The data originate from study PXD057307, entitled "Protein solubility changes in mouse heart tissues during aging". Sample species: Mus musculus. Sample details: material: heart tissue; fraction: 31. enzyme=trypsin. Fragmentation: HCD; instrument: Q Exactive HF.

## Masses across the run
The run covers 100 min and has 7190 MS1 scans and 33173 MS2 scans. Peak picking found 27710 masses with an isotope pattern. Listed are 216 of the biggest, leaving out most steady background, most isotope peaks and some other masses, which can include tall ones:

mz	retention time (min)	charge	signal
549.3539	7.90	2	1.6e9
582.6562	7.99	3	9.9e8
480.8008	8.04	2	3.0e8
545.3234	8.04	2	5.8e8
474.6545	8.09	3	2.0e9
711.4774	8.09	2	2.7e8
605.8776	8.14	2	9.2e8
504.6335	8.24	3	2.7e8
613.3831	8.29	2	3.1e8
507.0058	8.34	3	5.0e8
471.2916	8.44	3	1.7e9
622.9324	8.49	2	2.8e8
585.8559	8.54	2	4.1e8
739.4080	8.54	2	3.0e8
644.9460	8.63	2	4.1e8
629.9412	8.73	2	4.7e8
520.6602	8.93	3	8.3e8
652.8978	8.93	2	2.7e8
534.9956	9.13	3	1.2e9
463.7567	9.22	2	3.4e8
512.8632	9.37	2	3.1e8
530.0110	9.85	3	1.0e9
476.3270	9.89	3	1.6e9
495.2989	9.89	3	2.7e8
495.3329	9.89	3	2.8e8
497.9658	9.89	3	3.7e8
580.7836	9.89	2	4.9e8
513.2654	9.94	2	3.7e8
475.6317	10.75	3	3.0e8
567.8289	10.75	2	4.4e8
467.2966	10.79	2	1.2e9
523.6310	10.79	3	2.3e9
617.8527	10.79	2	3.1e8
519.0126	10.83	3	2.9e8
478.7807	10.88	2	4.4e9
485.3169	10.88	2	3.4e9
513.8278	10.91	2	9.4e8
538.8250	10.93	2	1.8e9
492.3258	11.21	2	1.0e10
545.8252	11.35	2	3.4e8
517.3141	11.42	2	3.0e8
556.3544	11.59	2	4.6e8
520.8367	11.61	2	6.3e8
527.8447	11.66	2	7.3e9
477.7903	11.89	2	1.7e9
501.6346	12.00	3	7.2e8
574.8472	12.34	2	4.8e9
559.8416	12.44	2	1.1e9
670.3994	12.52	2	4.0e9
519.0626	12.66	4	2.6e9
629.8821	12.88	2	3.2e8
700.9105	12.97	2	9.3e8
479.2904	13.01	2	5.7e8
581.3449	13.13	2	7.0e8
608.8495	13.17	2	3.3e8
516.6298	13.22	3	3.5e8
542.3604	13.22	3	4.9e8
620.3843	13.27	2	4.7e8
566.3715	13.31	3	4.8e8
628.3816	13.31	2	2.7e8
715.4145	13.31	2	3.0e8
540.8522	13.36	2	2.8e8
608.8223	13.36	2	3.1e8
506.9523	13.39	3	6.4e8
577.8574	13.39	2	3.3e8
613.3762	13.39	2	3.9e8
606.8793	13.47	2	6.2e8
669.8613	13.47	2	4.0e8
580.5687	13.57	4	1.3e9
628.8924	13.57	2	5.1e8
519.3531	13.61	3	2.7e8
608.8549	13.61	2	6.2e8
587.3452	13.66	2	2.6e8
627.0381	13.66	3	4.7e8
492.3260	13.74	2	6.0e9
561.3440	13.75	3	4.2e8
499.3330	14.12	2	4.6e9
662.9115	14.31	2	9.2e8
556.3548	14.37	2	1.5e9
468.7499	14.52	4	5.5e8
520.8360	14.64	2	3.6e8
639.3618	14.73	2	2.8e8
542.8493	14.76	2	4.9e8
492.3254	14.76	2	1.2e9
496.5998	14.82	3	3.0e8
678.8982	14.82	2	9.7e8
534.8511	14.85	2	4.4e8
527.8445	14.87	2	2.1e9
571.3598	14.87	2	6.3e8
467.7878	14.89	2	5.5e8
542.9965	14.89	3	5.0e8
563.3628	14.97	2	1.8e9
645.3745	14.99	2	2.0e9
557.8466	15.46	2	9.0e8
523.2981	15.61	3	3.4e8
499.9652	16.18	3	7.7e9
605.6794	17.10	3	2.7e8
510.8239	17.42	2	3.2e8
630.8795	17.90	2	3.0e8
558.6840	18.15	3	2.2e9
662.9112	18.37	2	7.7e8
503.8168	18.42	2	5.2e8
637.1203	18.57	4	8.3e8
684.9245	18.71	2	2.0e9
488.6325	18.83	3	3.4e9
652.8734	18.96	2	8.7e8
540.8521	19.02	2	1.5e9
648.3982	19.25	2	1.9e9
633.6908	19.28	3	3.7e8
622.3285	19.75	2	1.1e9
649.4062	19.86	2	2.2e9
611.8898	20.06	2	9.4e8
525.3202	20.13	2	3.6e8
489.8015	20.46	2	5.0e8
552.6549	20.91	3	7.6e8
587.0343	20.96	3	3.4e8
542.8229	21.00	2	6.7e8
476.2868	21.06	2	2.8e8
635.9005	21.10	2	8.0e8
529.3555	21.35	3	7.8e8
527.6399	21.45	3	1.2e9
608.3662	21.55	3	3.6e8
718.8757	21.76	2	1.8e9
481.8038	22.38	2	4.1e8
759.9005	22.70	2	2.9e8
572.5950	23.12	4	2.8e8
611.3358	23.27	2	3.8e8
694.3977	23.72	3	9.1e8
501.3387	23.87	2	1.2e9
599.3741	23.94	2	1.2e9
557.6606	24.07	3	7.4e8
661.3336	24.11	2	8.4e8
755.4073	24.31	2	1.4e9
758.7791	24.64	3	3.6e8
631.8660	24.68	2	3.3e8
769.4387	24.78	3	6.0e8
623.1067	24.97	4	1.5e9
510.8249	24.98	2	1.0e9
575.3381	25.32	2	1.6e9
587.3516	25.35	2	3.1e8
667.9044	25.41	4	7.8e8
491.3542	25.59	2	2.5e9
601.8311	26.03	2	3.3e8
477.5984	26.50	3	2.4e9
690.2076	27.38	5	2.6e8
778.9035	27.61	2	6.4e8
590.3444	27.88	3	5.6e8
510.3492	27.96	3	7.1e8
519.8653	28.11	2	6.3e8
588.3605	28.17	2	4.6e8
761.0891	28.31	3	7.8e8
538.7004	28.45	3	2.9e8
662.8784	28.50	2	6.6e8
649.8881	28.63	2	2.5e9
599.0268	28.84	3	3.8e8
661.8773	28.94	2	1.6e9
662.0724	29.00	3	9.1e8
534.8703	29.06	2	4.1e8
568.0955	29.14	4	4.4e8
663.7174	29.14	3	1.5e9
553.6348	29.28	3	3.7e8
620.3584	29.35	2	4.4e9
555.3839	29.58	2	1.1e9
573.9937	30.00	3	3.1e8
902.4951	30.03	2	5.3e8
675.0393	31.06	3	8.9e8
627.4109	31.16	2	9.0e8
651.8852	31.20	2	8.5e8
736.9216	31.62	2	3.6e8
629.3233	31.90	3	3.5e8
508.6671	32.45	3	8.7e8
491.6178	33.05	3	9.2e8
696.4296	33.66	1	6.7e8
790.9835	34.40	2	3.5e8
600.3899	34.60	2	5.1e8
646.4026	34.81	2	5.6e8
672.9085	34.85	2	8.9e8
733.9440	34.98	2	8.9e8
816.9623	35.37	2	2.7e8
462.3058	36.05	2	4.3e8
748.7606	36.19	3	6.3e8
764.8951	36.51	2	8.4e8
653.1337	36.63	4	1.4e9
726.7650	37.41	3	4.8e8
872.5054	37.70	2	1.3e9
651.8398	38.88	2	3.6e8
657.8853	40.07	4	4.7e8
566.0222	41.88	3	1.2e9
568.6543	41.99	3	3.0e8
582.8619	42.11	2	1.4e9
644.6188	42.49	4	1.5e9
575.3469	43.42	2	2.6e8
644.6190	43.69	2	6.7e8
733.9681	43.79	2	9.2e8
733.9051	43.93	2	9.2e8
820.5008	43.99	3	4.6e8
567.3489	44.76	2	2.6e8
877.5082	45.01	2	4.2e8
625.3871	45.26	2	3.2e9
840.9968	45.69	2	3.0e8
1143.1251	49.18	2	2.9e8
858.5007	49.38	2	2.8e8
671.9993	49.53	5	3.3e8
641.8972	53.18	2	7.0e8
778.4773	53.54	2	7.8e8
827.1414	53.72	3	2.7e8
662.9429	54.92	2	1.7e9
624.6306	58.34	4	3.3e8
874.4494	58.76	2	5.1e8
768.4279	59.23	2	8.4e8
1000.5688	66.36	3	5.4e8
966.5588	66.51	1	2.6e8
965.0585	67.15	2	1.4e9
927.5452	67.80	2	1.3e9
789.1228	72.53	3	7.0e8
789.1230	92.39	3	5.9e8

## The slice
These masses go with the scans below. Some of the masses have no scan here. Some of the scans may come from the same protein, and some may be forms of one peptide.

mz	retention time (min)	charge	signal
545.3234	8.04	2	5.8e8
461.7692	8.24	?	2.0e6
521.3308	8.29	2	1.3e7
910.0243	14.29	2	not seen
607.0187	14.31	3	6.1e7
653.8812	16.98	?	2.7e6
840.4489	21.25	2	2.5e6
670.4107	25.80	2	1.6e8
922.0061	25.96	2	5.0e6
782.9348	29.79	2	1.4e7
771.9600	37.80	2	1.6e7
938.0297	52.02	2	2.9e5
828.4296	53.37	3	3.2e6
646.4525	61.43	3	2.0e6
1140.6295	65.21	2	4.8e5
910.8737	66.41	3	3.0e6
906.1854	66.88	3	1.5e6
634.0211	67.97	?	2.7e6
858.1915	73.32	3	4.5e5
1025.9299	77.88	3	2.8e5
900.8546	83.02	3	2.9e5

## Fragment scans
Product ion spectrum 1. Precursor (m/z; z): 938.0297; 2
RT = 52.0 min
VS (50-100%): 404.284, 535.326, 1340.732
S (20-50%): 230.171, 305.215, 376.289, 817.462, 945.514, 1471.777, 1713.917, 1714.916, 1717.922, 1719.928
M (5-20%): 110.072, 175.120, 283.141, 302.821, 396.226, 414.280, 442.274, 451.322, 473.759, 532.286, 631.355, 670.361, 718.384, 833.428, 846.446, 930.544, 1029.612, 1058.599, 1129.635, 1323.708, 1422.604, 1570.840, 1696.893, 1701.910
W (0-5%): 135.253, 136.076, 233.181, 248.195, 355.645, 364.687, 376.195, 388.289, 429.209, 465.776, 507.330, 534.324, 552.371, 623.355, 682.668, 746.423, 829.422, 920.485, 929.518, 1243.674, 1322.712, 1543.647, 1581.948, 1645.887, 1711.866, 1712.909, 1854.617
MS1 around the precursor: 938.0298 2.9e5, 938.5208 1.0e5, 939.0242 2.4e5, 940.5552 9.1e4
Rank 1: (tmtpro)-VMPNAIVQSVGVSGGR, high, 99%
Protein: Apoptosis-inducing factor 1, mitochondrial (Aifm1, Q9Z0X1)
Annotation:
175.120 → y1+
283.141 → internal PNA
305.215 → whole tag
376.195 → y4+
376.289 → a1+
396.226 → internal PNAI
404.284 → b1+
507.330 → a2+
532.286 → y6+
535.326 → b2+
623.355 → internal PNAIVQ
631.355 → y7+
718.384 → y8+
746.423 → b4+
817.462 → b5+
829.422 → y9-NH3+
846.446 → y9+
929.518 → prec-NH3++
930.544 → b6+
945.514 → y10+
1029.612 → b7+
1058.599 → y11+
1129.635 → y12+
1243.674 → y13+
1322.712 → y14-H2O+
1323.708 → y14-NH3+
1340.732 → y14+
1471.777 → y15+

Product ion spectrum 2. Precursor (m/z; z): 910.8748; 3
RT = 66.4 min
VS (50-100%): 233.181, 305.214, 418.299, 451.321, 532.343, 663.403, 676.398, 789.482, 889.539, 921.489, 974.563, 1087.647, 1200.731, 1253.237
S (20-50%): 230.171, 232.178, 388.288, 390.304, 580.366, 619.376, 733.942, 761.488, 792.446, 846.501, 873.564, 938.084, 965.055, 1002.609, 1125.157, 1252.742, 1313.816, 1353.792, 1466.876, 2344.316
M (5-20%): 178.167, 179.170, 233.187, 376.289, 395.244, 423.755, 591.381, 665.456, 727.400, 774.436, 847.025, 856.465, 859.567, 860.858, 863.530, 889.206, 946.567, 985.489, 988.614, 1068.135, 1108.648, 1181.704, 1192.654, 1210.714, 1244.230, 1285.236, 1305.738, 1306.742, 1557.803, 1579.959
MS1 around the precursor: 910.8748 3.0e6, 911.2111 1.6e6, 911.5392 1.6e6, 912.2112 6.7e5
Rank 1: (tmtpro)-LNSGLGQLILK(tmtpro)EEM(ox)EK(tmtpro), high, 99%
Protein: Actin-binding LIM protein 1 (Ablim1, Q8K4G5)
Annotation:
305.214 → whole tag
390.304 → a1+
418.299 → b1+
451.321 → y1+
532.343 → b2+
580.366 → y2+
591.381 → a3+
619.376 → b3+
663.403 → y3-CH4SO+
676.398 → b4+
727.400 → y3+
761.488 → a5+
789.482 → b5+
792.446 → y4-CH4SO+
846.501 → b6+
873.564 → b11++
889.539 → prec-CH4SO+++
921.489 → y5-CH4SO+
938.084 → b12++
946.567 → a7+
974.563 → b7+
985.489 → y5+
1002.609 → b13++
1087.647 → b8+
1200.731 → b9+
1313.816 → b10+
1353.792 → y6-CH4SO+
1466.876 → y7-CH4SO+
1579.959 → y8-CH4SO+

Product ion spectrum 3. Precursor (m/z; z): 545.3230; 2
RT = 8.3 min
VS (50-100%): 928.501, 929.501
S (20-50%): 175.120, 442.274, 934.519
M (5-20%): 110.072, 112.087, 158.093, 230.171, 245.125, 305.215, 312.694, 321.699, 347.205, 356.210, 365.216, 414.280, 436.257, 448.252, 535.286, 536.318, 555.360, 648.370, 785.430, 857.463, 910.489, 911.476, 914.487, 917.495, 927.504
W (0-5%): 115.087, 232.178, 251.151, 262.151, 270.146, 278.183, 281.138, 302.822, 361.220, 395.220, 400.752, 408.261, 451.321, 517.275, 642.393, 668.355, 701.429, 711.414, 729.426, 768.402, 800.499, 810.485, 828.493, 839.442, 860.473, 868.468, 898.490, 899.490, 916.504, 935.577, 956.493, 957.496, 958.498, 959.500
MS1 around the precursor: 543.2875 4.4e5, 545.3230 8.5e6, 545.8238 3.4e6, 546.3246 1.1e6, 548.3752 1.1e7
Rank 1: (tmtpro)-HLSSVSR, high, 99%
Protein: Cytochrome b-c1 complex subunit 1, mitochondrial (Uqcrc1, Q9CZ13)
Annotation:
110.072 → imm. H
112.087 → imm. R-NH3
158.093 → y1-NH3+
175.120 → y1+
245.125 → y2-NH3+
262.151 → y2+
305.215 → whole tag
356.210 → b4-H2O++
361.220 → y3+
365.216 → b4++
414.280 → a1+
442.274 → b1+
448.252 → y4+
517.275 → y5-H2O+
535.286 → y5+
536.318 → prec-H2O++
555.360 → b2+
642.393 → b3+
648.370 → y6+
701.429 → a4+
711.414 → b4-H2O+
729.426 → b4+
800.499 → a5+
810.485 → b5-H2O+
828.493 → b5+

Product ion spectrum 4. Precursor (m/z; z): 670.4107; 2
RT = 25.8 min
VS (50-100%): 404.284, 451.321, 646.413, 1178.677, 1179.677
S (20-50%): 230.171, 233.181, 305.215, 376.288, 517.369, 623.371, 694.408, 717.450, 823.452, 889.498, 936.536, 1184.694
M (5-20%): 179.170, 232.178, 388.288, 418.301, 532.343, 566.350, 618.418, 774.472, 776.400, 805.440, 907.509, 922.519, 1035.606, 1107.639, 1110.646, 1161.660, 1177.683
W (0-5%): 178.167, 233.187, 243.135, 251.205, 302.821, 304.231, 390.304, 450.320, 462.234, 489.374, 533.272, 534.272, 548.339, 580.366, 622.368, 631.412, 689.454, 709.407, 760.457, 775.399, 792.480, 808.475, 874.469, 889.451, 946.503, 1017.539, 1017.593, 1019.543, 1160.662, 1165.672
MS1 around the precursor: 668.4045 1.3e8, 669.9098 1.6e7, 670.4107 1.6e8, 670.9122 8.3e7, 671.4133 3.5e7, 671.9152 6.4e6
Rank 1: (tmtpro)-VLEAGDK(tmtpro), high, 99%
Protein: Actin-binding LIM protein 1 (Ablim1, Q8K4G5)
Annotation:
243.135 → internal LE
305.215 → whole tag
376.288 → a1+
404.284 → b1+
451.321 → y1+
489.374 → a2+
517.369 → b2+
548.339 → y2-H2O+
566.350 → y2+
618.418 → a3+
623.371 → y3+
646.413 → b3+
689.454 → a4+
694.408 → y4+
717.450 → b4+
774.472 → b5+
805.440 → y5-H2O+
823.452 → y5+
889.498 → b6+
936.536 → y6+

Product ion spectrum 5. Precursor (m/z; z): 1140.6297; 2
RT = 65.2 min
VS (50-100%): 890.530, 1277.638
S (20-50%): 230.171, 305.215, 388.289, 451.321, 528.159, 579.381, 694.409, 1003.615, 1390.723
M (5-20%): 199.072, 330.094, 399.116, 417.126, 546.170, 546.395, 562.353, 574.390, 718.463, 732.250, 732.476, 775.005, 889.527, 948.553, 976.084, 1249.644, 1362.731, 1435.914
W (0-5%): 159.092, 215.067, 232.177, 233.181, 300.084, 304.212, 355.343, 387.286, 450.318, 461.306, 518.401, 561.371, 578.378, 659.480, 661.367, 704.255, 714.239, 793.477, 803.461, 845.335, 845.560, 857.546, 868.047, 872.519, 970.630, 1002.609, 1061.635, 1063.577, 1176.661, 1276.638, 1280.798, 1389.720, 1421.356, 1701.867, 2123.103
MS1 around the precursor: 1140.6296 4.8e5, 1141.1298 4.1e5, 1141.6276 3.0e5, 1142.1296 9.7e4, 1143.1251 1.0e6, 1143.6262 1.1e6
Rank 1: (ac)-GDDSEWLK(tmtpro)LPVDQK(tmtpro), high, 99%
Protein: Cytoskeleton-associated protein 5 (Ckap5, A2AGT5)
Annotation:
159.092 → imm. W
215.067 → b2+
305.215 → whole tag
330.094 → b3+
399.116 → b4-H2O+
417.126 → b4+
451.321 → y1+
518.401 → internal LK(tmtpro)-CO
528.159 → b5-H2O+
546.170 → b5+
546.395 → internal LK(tmtpro)
561.371 → y2-H2O+
562.353 → y2-NH3+
579.381 → y2+
659.480 → internal LK(tmtpro)L
694.409 → y3+
704.255 → a6+
714.239 → b6-H2O+
718.463 → y7++
732.250 → b6+
732.476 → internal WLK(tmtpro)
775.005 → y8++
793.477 → y4+
845.335 → b7+
845.560 → internal WLK(tmtpro)L
868.047 → y9++
872.519 → y5-H2O+
890.530 → y5+
976.084 → y11++
1003.615 → y6+
1249.644 → a8+
1277.638 → b8+
1362.731 → a9+
1390.723 → b9+
1435.914 → y7+
1701.867 → b12+

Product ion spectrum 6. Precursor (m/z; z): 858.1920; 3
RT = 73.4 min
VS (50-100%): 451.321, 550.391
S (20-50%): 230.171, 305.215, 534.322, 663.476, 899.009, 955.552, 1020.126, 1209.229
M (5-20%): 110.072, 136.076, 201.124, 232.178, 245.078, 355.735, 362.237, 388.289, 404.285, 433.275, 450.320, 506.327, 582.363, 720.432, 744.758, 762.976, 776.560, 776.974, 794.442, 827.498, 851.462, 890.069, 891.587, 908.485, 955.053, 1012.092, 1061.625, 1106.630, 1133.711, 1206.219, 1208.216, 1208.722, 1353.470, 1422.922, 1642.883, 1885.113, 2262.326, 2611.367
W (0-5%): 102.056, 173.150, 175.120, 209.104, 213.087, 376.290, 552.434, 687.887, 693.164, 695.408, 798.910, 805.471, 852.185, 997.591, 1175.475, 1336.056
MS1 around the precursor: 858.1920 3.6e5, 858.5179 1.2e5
Rank 1: (tmtpro)-GATPYGGVK(tmtpro)LEDLIVK(tmtpro), high, 99%
Protein: Acetyl-CoA acetyltransferase, mitochondrial (Acat1, Q8QZT1)
Annotation:
102.056 → imm. E
136.076 → imm. Y
245.078 → internal ED
305.215 → whole tag
362.237 → b1+
433.275 → b2+
451.321 → y1+
506.327 → a3+
534.322 → b3+
550.391 → y2+
663.476 → y3+
720.432 → b9++
776.560 → y4+
776.974 → b10++
794.442 → b5+
851.462 → b6+
852.185 → prec-H2O+++
890.069 → y11++
891.587 → y5+
899.009 → b12++
908.485 → b7+
955.552 → b13++
1012.092 → b14++
1020.126 → y13++
1061.625 → b15++
1133.711 → y7+

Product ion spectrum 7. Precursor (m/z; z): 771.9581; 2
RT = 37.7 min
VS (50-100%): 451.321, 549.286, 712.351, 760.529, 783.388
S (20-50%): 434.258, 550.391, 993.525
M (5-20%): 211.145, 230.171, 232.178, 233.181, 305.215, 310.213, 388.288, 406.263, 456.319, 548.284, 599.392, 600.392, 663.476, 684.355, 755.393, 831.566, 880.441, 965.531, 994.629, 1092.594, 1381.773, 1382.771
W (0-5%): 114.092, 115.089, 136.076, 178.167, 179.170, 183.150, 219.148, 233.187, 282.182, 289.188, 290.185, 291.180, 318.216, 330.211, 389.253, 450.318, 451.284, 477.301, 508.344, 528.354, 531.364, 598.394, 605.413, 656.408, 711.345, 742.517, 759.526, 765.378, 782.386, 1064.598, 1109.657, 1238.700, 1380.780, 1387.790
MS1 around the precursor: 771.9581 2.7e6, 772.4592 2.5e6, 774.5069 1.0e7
Rank 1: (tmtpro)-EDYAPLVK(tmtpro), high, 99%
Protein: ADP-ribosyl cyclase/cyclic ADP-ribose hydrolase 1 (Cd38, P56528)
Annotation:
136.076 → imm. Y
183.150 → internal PL-CO
211.145 → internal PL
282.182 → internal APL
305.215 → whole tag
310.213 → internal PLV
406.263 → a1+
434.258 → b1+
451.321 → y1+
549.286 → b2+
550.391 → y2+
663.476 → y3+
684.355 → a3+
712.351 → b3+
742.517 → y4-H2O+
755.393 → a4+
760.529 → y4+
765.378 → b4-H2O+
783.388 → b4+
831.566 → y5+
880.441 → b5+
965.531 → a6+
993.525 → b6+
994.629 → y6+
1064.598 → a7+
1092.594 → b7+
1109.657 → y7+

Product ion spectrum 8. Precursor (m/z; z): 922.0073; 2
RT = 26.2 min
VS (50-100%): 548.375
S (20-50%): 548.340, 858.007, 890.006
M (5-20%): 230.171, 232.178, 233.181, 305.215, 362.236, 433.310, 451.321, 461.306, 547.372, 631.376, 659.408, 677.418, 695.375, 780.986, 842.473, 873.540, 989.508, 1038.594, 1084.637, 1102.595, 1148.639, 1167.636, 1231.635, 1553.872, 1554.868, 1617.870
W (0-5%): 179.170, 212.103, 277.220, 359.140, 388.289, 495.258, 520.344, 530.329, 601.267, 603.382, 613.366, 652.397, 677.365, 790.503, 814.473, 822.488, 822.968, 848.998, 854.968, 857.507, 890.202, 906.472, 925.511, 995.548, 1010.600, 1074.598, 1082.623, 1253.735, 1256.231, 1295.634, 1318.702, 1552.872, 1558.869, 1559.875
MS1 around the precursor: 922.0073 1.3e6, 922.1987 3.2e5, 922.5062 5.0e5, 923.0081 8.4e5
Rank 1: (tmtpro)-GVSM(ox)PNM(ox)LEPK(tmtpro), high, 99%
Protein: Actin-binding LIM protein 1 (Ablim1, Q8K4G5)
Annotation:
212.103 → internal PN
305.215 → whole tag
359.140 → internal M(ox)PN
362.236 → b1+
433.310 → a2+
451.321 → y1+
461.306 → b2+
520.344 → a3+
530.329 → b3-H2O+
548.340 → b3+
548.375 → y2+
601.267 → internal PNM(ox)LE
631.376 → b4-CH4SO+
659.408 → y3-H2O+
677.365 → b4-H2O+
677.418 → y3+
695.375 → b4+
790.503 → y4+
842.473 → b6-CH4SO+
873.540 → y5-CH4SO+
890.006 → prec-CH4SO++
906.472 → b6+
989.508 → b7-CH4SO+
1084.637 → y7-CH4SO+
1102.595 → b8-CH4SO+
1148.639 → y7+
1231.635 → b9-CH4SO+
1295.634 → b9+
1318.702 → y9-CH4SO+

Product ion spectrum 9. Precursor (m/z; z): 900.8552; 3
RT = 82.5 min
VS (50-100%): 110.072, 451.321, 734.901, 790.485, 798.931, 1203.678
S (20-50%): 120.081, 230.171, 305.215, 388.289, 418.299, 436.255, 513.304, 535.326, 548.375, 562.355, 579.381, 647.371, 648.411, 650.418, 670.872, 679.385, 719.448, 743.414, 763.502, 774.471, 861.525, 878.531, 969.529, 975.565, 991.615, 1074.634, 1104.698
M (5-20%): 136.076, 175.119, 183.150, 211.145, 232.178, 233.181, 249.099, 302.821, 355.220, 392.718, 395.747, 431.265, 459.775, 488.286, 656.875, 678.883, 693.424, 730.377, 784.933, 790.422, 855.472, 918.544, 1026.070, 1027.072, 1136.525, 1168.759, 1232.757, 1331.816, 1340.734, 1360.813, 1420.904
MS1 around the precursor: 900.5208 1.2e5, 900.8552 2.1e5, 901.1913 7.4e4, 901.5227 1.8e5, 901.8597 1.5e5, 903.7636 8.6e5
Rank 1: (tmtpro)-MVLAAAGGVEHQQLLDLAQK(tmtpro), high, 99%
Protein: Cytochrome b-c1 complex subunit 1, mitochondrial (Uqcrc1, Q9CZ13)
Annotation:
110.072 → imm. H
305.215 → whole tag
436.255 → b1+
451.321 → y1+
535.326 → b2+
562.355 → y2-NH3+
579.381 → y2+
648.411 → b3+
650.418 → y3+
670.872 → b11++
719.448 → b4+
734.901 → b12++
763.502 → y4+
790.422 → b13-NH3++
790.485 → b5+
798.931 → b13++
855.472 → b14++
861.525 → b6+
878.531 → y5+
918.544 → b7+
969.529 → b16++
975.565 → b8+
991.615 → y6+
1026.070 → b17++
1027.072 → y17++
1074.634 → b9+
1104.698 → y7+
1203.678 → b10+
1232.757 → y8+
1340.734 → b11+
1360.813 → y9+

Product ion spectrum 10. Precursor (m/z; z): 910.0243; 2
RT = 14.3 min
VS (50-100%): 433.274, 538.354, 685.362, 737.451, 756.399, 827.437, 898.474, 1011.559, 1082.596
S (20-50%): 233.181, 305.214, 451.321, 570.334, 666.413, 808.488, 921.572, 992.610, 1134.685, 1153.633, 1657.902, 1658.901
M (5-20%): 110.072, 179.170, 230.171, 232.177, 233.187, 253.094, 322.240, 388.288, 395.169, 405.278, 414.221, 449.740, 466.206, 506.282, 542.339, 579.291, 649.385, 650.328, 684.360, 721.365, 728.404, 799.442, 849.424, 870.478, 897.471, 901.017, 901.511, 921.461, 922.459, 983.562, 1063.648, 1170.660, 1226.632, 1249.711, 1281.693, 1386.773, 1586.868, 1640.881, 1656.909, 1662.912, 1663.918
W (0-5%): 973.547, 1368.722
Rank 1: (tmtpro)-QHDAAALAAQSK(tmtpro), high, 99%
Protein: a variant or close relative of Actin-binding LIM protein 1 (Ablim1, Q8K4G5)
Annotation:
110.072 → imm. H
253.094 → internal HD
305.214 → whole tag
395.169 → internal HDAA
405.278 → a1+
433.274 → b1+
449.740 → b6++
451.321 → y1+
506.282 → b7++
538.354 → y2+
542.339 → a2+
570.334 → b2+
649.385 → y3-NH3+
666.413 → y3+
685.362 → b3+
728.404 → a4+
737.451 → y4+
756.399 → b4+
799.442 → a5+
808.488 → y5+
827.437 → b5+
870.478 → a6+
898.474 → b6+
901.017 → prec-H2O++
901.511 → prec-NH3++
921.572 → y6+
983.562 → a7+
992.610 → y7+
1011.559 → b7+
1063.648 → y8+
1082.596 → b8+
1134.685 → y9+
1153.633 → b9+
1249.711 → y10+
1281.693 → b10+
1368.722 → b11+
1386.773 → y11+

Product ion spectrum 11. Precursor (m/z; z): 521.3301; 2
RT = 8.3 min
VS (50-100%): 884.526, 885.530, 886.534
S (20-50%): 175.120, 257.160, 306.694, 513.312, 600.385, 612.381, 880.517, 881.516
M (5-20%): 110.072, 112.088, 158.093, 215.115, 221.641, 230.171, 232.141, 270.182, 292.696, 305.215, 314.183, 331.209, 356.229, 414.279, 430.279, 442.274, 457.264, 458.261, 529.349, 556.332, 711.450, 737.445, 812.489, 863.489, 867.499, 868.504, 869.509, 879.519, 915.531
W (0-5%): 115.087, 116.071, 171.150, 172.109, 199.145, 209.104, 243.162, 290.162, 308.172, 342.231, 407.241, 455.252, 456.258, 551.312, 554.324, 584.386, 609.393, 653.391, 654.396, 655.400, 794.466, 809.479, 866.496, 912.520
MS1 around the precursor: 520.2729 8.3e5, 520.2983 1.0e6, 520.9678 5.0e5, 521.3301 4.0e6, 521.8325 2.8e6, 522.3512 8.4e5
Rank 1: (tmtpro)-HAVVVGR, high, 99%
Protein: C-1-tetrahydrofolate synthase, cytoplasmic (Mthfd1, Q922D8)
Annotation:
110.072 → imm. H
112.088 → imm. R-NH3
158.093 → y1-NH3+
175.120 → y1+
215.115 → y2-NH3+
232.141 → y2+
270.182 → internal AVV
305.215 → whole tag
314.183 → y3-NH3+
331.209 → y3+
356.229 → b4++
414.279 → a1+
430.279 → y4+
442.274 → b1+
513.312 → b2+
529.349 → y5+
584.386 → a3+
600.385 → y6+
612.381 → b3+
711.450 → b4+

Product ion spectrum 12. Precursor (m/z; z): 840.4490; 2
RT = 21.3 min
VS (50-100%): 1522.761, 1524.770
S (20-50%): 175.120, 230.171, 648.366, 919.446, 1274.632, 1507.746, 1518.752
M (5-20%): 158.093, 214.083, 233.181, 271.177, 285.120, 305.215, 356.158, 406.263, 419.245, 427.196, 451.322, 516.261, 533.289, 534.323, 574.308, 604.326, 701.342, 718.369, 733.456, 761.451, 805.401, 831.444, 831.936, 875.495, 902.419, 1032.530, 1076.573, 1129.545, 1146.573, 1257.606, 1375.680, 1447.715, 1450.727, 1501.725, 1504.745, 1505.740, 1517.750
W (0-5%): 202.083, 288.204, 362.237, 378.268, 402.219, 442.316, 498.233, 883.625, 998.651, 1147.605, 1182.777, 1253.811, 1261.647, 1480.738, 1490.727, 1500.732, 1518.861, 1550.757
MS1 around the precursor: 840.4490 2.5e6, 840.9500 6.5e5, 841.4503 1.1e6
Rank 1: (tmtpro)-TQNINSNANMLR, high, 99%
Protein: Cytoskeleton-associated protein 5 (Ckap5, A2AGT5)
Annotation:
158.093 → y1-NH3+
175.120 → y1+
202.083 → internal NS
271.177 → y2-NH3+
288.204 → y2+
305.215 → whole tag
378.268 → a1+
402.219 → y3-NH3+
406.263 → b1+
419.245 → y3+
516.261 → y4-NH3+
533.289 → y4+
534.323 → b2+
604.326 → y5+
648.366 → b3+
701.342 → y6-NH3+
718.369 → y6+
733.456 → a4+
761.451 → b4+
805.401 → y7+
831.444 → prec-H2O++
831.936 → prec-NH3++
875.495 → b5+
902.419 → y8-NH3+
919.446 → y8+
1032.530 → y9+
1076.573 → b7+
1129.545 → y10-NH3+
1146.573 → y10+
1147.605 → b8+
1257.606 → y11-NH3+
1261.647 → b9+
1274.632 → y11+

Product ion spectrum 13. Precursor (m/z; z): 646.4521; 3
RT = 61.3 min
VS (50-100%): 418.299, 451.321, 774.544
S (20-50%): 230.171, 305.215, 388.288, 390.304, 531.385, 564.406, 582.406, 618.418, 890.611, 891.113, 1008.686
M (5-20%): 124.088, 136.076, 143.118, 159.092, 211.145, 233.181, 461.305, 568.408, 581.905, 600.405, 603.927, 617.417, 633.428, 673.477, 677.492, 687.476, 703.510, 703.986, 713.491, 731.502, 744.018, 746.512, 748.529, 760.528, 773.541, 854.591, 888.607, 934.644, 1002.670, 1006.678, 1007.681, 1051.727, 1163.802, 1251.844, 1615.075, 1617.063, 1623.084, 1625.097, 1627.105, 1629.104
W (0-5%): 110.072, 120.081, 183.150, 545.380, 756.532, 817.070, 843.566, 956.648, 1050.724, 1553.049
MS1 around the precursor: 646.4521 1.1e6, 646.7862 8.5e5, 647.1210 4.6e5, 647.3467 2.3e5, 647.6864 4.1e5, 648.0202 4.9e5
Rank 1: (tmtpro)-IISLK(tmtpro)PIIK(tmtpro), high, 99%
Protein: Cytoskeleton-associated protein 5 (Ckap5, A2AGT5)
Annotation:
183.150 → internal PI-CO
211.145 → internal PI
305.215 → whole tag
390.304 → a1+
418.299 → b1+
451.321 → y1+
531.385 → b2+
564.406 → y2+
582.406 → b5++
600.405 → b3-H2O+
603.927 → y5++
618.418 → b3+
633.428 → internal SLK(tmtpro)
677.492 → y3+
687.476 → b7++
703.510 → a4+
703.986 → y7++
713.491 → b4-H2O+
731.502 → b4+
744.018 → b8++
746.512 → internal ISLK(tmtpro)
756.532 → y4-H2O+
760.528 → y8++
774.544 → y4+
1163.802 → b5+

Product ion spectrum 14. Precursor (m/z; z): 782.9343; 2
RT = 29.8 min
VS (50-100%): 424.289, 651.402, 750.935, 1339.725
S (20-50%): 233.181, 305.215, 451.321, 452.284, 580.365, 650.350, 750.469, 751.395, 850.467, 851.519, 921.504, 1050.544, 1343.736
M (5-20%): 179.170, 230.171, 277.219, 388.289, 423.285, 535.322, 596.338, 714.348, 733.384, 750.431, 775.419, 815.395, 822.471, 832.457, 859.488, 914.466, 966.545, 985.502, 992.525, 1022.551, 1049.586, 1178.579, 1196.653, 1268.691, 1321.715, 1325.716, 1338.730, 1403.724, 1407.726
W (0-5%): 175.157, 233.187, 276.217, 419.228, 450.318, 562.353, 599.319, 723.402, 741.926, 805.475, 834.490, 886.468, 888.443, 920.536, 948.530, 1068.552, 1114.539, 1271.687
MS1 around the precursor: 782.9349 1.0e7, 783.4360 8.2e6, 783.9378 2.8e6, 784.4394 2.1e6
Rank 1: (tmtpro)-FM(ox)DTVAEK(tmtpro), high, 99%
Protein: Clusterin (Clu, Q06890)
Annotation:
305.215 → whole tag
424.289 → a1+
451.321 → y1+
452.284 → b1+
535.322 → b2-CH4SO+
562.353 → y2-H2O+
580.365 → y2+
599.319 → b2+
650.350 → b3-CH4SO+
651.402 → y3+
714.348 → b3+
750.469 → y4+
750.935 → prec-CH4SO++
751.395 → b4-CH4SO+
815.395 → b4+
834.490 → y5-NH3+
850.467 → b5-CH4SO+
851.519 → y5+
886.468 → a5+
914.466 → b5+
921.504 → b6-CH4SO+
948.530 → y6-H2O+
966.545 → y6+
985.502 → b6+
1049.586 → y7-CH4SO+
1050.544 → b7-CH4SO+
1114.539 → b7+

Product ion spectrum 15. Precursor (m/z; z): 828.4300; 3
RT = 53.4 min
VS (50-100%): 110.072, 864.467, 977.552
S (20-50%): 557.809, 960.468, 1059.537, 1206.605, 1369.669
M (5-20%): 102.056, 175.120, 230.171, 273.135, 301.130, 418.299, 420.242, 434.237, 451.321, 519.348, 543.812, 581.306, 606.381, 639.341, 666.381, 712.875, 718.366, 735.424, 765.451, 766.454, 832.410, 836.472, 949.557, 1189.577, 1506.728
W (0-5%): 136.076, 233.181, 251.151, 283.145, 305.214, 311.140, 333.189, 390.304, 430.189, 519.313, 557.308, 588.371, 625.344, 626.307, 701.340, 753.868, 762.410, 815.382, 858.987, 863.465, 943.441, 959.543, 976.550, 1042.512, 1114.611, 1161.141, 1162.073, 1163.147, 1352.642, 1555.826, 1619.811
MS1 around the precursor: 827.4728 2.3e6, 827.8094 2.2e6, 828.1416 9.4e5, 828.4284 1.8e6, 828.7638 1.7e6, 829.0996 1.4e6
Rank 1: (tmtpro)-ITSEELHYFVQNHFTSAR, high, 99%
Protein: Cytochrome b-c1 complex subunit 2, mitochondrial (Uqcrc2, Q9DB77)
Annotation:
102.056 → imm. E
110.072 → imm. H
136.076 → imm. Y
175.120 → y1+
251.151 → internal LH
273.135 → internal HY-CO
283.145 → internal YF-CO
301.130 → internal HY
305.214 → whole tag
311.140 → internal YF
333.189 → y3+
390.304 → a1+
418.299 → b1+
434.237 → y4+
519.348 → b2+
557.809 → b7++
581.306 → y5+
588.371 → b3-H2O+
606.381 → b3+
639.341 → b8++
701.340 → y6-NH3+
712.875 → b9++
718.366 → y6+
735.424 → b4+
753.868 → y12++
762.410 → b10++
815.382 → y7-NH3+
832.410 → y7+
836.472 → a5+
864.467 → b5+
943.441 → y8-NH3+
949.557 → a6+
959.543 → b6-H2O+
960.468 → y8+
977.552 → b6+
1042.512 → y9-NH3+
1059.537 → y9+
1114.611 → b7+
1189.577 → y10-NH3+
1206.605 → y10+
1352.642 → y11-NH3+
1369.669 → y11+
1506.728 → y12+
1619.811 → y13+

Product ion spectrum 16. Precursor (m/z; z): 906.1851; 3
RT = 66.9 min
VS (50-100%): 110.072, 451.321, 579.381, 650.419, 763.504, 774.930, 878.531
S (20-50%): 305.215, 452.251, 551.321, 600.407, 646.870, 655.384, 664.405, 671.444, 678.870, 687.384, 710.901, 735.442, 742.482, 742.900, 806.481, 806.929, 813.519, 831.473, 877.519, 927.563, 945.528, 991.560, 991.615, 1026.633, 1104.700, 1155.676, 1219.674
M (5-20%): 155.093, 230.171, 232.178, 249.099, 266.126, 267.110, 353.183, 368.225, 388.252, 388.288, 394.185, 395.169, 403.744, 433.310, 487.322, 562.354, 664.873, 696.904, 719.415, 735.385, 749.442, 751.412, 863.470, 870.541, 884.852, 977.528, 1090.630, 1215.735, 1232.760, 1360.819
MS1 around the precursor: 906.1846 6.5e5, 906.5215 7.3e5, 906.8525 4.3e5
Relative to scan 9, this peptide measures about 15.99 Da heavier. Recurring here: scan 9's y2+, y3+, y4+, y5+, y6+, y7+, y8+ and y9+. Shifted by that mass: scan 9's b1+ to 452.251, b2+ to 551.321, b3+ to 664.405, b4+ to 735.442, b5+ to 806.481.
Rank 1: (tmtpro)-M(ox)VLAAAGGVEHQQLLDLAQK(tmtpro), high, 99%
Protein: Cytochrome b-c1 complex subunit 1, mitochondrial (Uqcrc1, Q9CZ13)
Annotation:
110.072 → imm. H
249.099 → internal EH-H2O
266.126 → internal HQ
267.110 → internal EH
305.215 → whole tag
394.185 → internal HQQ
395.169 → internal EHQ
433.310 → y1-H2O+
451.321 → y1+
452.251 → b1+
487.322 → b2-CH4SO+
551.321 → b2+
562.354 → y2-NH3+
579.381 → y2+
600.407 → b3-CH4SO+
650.419 → y3+
664.405 → b3+
671.444 → b4-CH4SO+
678.870 → b11++
735.442 → b4+
742.482 → b5-CH4SO+
742.900 → b12++
749.442 → y10++
763.504 → y4+
806.481 → b5+
806.929 → b13++
813.519 → b6-CH4SO+
863.470 → b14++
870.541 → b7-CH4SO+
877.519 → b6+
878.531 → y5+
884.852 → prec-CH4SO+++
927.563 → b8-CH4SO+
977.528 → b16++
991.560 → b8+
991.615 → y6+
1026.633 → b9-CH4SO+
1090.630 → b9+
1104.700 → y7+
1155.676 → b10-CH4SO+
1215.735 → y8-NH3+
1219.674 → b10+
1232.760 → y8+
1360.819 → y9+

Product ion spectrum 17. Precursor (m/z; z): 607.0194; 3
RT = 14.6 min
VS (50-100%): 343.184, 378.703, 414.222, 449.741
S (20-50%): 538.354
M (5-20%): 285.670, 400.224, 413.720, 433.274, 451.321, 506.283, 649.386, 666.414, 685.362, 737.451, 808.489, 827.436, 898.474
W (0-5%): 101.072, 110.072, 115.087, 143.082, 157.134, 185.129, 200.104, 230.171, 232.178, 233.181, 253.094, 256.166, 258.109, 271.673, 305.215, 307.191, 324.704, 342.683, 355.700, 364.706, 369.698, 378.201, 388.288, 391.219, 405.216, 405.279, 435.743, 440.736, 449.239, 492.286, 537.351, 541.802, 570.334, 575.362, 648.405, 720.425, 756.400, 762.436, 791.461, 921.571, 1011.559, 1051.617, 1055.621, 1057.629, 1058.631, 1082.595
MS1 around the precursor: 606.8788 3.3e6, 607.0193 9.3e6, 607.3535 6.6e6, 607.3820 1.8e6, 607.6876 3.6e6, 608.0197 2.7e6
The same neutral mass as scan 10, in a different charge state and at about the same time. The peaks in common include scan 10's b7++, b8+, y1+, y2+, y3+, y4+, y5+ and y6+.
Rank 1: (tmtpro)-QHDAAALAAQSK(tmtpro), high, 99%
Protein: a variant or close relative of Actin-binding LIM protein 1 (Ablim1, Q8K4G5)
Annotation:
101.072 → imm. Q
110.072 → imm. H
115.087 → internal AA-CO
143.082 → internal AA
157.134 → internal AL-CO
185.129 → internal AL
200.104 → internal AQ
253.094 → internal HD
256.166 → internal AAL
258.109 → internal DAA
285.670 → b2++
305.215 → whole tag
324.704 → y3-H2O++
343.184 → b3++
369.698 → b4-H2O++
378.703 → b4++
405.216 → b5-H2O++
405.279 → a1+
414.222 → b5++
433.274 → b1+
440.736 → b6-H2O++
449.741 → b6++
451.321 → y1+
506.283 → b7++
538.354 → y2+
541.802 → b8++
570.334 → b2+
648.405 → y3-H2O+
649.386 → y3-NH3+
666.414 → y3+
685.362 → b3+
720.425 → y4-NH3+
737.451 → y4+
756.400 → b4+
791.461 → y5-NH3+
808.489 → y5+
827.436 → b5+
898.474 → b6+
921.571 → y6+
1011.559 → b7+
1082.595 → b8+

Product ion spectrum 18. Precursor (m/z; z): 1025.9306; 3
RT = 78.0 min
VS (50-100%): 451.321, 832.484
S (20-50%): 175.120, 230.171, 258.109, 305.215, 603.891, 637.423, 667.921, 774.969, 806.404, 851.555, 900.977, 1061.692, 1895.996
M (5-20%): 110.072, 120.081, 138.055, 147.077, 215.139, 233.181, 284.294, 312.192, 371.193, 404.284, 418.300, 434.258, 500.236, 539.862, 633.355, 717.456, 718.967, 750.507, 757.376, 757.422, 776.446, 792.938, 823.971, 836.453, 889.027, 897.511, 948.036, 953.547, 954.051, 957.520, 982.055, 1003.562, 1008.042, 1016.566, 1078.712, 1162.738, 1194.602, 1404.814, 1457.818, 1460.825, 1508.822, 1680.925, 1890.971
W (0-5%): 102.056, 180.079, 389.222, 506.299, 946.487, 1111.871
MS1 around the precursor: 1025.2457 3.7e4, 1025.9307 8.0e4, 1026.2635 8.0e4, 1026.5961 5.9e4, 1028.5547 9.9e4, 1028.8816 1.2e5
Rank 1: (tmtpro)-EAWDAGK(tmtpro)FASEITPITISVK(tmtpro), high, 99%
Protein: Acetyl-CoA acetyltransferase, mitochondrial (Acat1, Q8QZT1)
Annotation:
102.056 → imm. E
120.081 → imm. F
305.215 → whole tag
312.192 → internal ITP
434.258 → b1+
451.321 → y1+
637.423 → y3+
750.507 → y4+
757.422 → b8++
792.938 → b9++
806.404 → b4+
836.453 → b10++
851.555 → y5+
900.977 → b11++
957.520 → b12++
1008.042 → b13++
1061.692 → y7+
1162.738 → y8+

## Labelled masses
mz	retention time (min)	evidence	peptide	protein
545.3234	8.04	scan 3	(tmtpro)-HLSSVSR	Uqcrc1
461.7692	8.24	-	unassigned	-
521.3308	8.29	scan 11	(tmtpro)-HAVVVGR	Mthfd1
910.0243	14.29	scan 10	(tmtpro)-QHDAAALAAQSK(tmtpro)	a variant or close relative of Ablim1
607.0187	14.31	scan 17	(tmtpro)-QHDAAALAAQSK(tmtpro)	a variant or close relative of Ablim1
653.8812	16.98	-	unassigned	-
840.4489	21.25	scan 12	(tmtpro)-TQNINSNANMLR	Ckap5
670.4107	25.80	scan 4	(tmtpro)-VLEAGDK(tmtpro)	Ablim1
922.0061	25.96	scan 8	(tmtpro)-GVSM(ox)PNM(ox)LEPK(tmtpro)	Ablim1
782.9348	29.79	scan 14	(tmtpro)-FM(ox)DTVAEK(tmtpro)	Clu
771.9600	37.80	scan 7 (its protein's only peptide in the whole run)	(tmtpro)-EDYAPLVK(tmtpro)	Cd38 (rests on one peptide)
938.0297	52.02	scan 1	(tmtpro)-VMPNAIVQSVGVSGGR	Aifm1
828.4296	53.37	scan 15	(tmtpro)-ITSEELHYFVQNHFTSAR	Uqcrc2
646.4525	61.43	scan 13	(tmtpro)-IISLK(tmtpro)PIIK(tmtpro)	Ckap5
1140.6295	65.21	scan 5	(ac)-GDDSEWLK(tmtpro)LPVDQK(tmtpro)	Ckap5
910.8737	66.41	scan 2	(tmtpro)-LNSGLGQLILK(tmtpro)EEM(ox)EK(tmtpro)	Ablim1
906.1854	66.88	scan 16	(tmtpro)-M(ox)VLAAAGGVEHQQLLDLAQK(tmtpro)	Uqcrc1
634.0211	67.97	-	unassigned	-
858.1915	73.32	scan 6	(tmtpro)-GATPYGGVK(tmtpro)LEDLIVK(tmtpro)	Acat1
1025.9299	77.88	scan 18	(tmtpro)-EAWDAGK(tmtpro)FASEITPITISVK(tmtpro)	Acat1
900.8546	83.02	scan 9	(tmtpro)-MVLAAAGGVEHQQLLDLAQK(tmtpro)	Uqcrc1

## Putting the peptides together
- Scans 2, 4, 8, 10 and 17: 4 peptides of Actin-binding LIM protein 1 (Ablim1, Q8K4G5) or of its close relatives.
- Scans 3, 9 and 16: 2 peptides of Cytochrome b-c1 complex subunit 1, mitochondrial (Uqcrc1, Q9CZ13). These scans cover residues 229-255 of its 480 residues.
- Scans 5, 12 and 13: 3 peptides of Cytoskeleton-associated protein 5 (Ckap5, A2AGT5). These scans cover residues 2-15, 159-167 and 1442-1453 of its 2032 residues.
- Scans 6 and 18: 2 peptides of Acetyl-CoA acetyltransferase, mitochondrial (Acat1, Q8QZT1). These scans cover residues 163-178 and 221-240 of its 424 residues.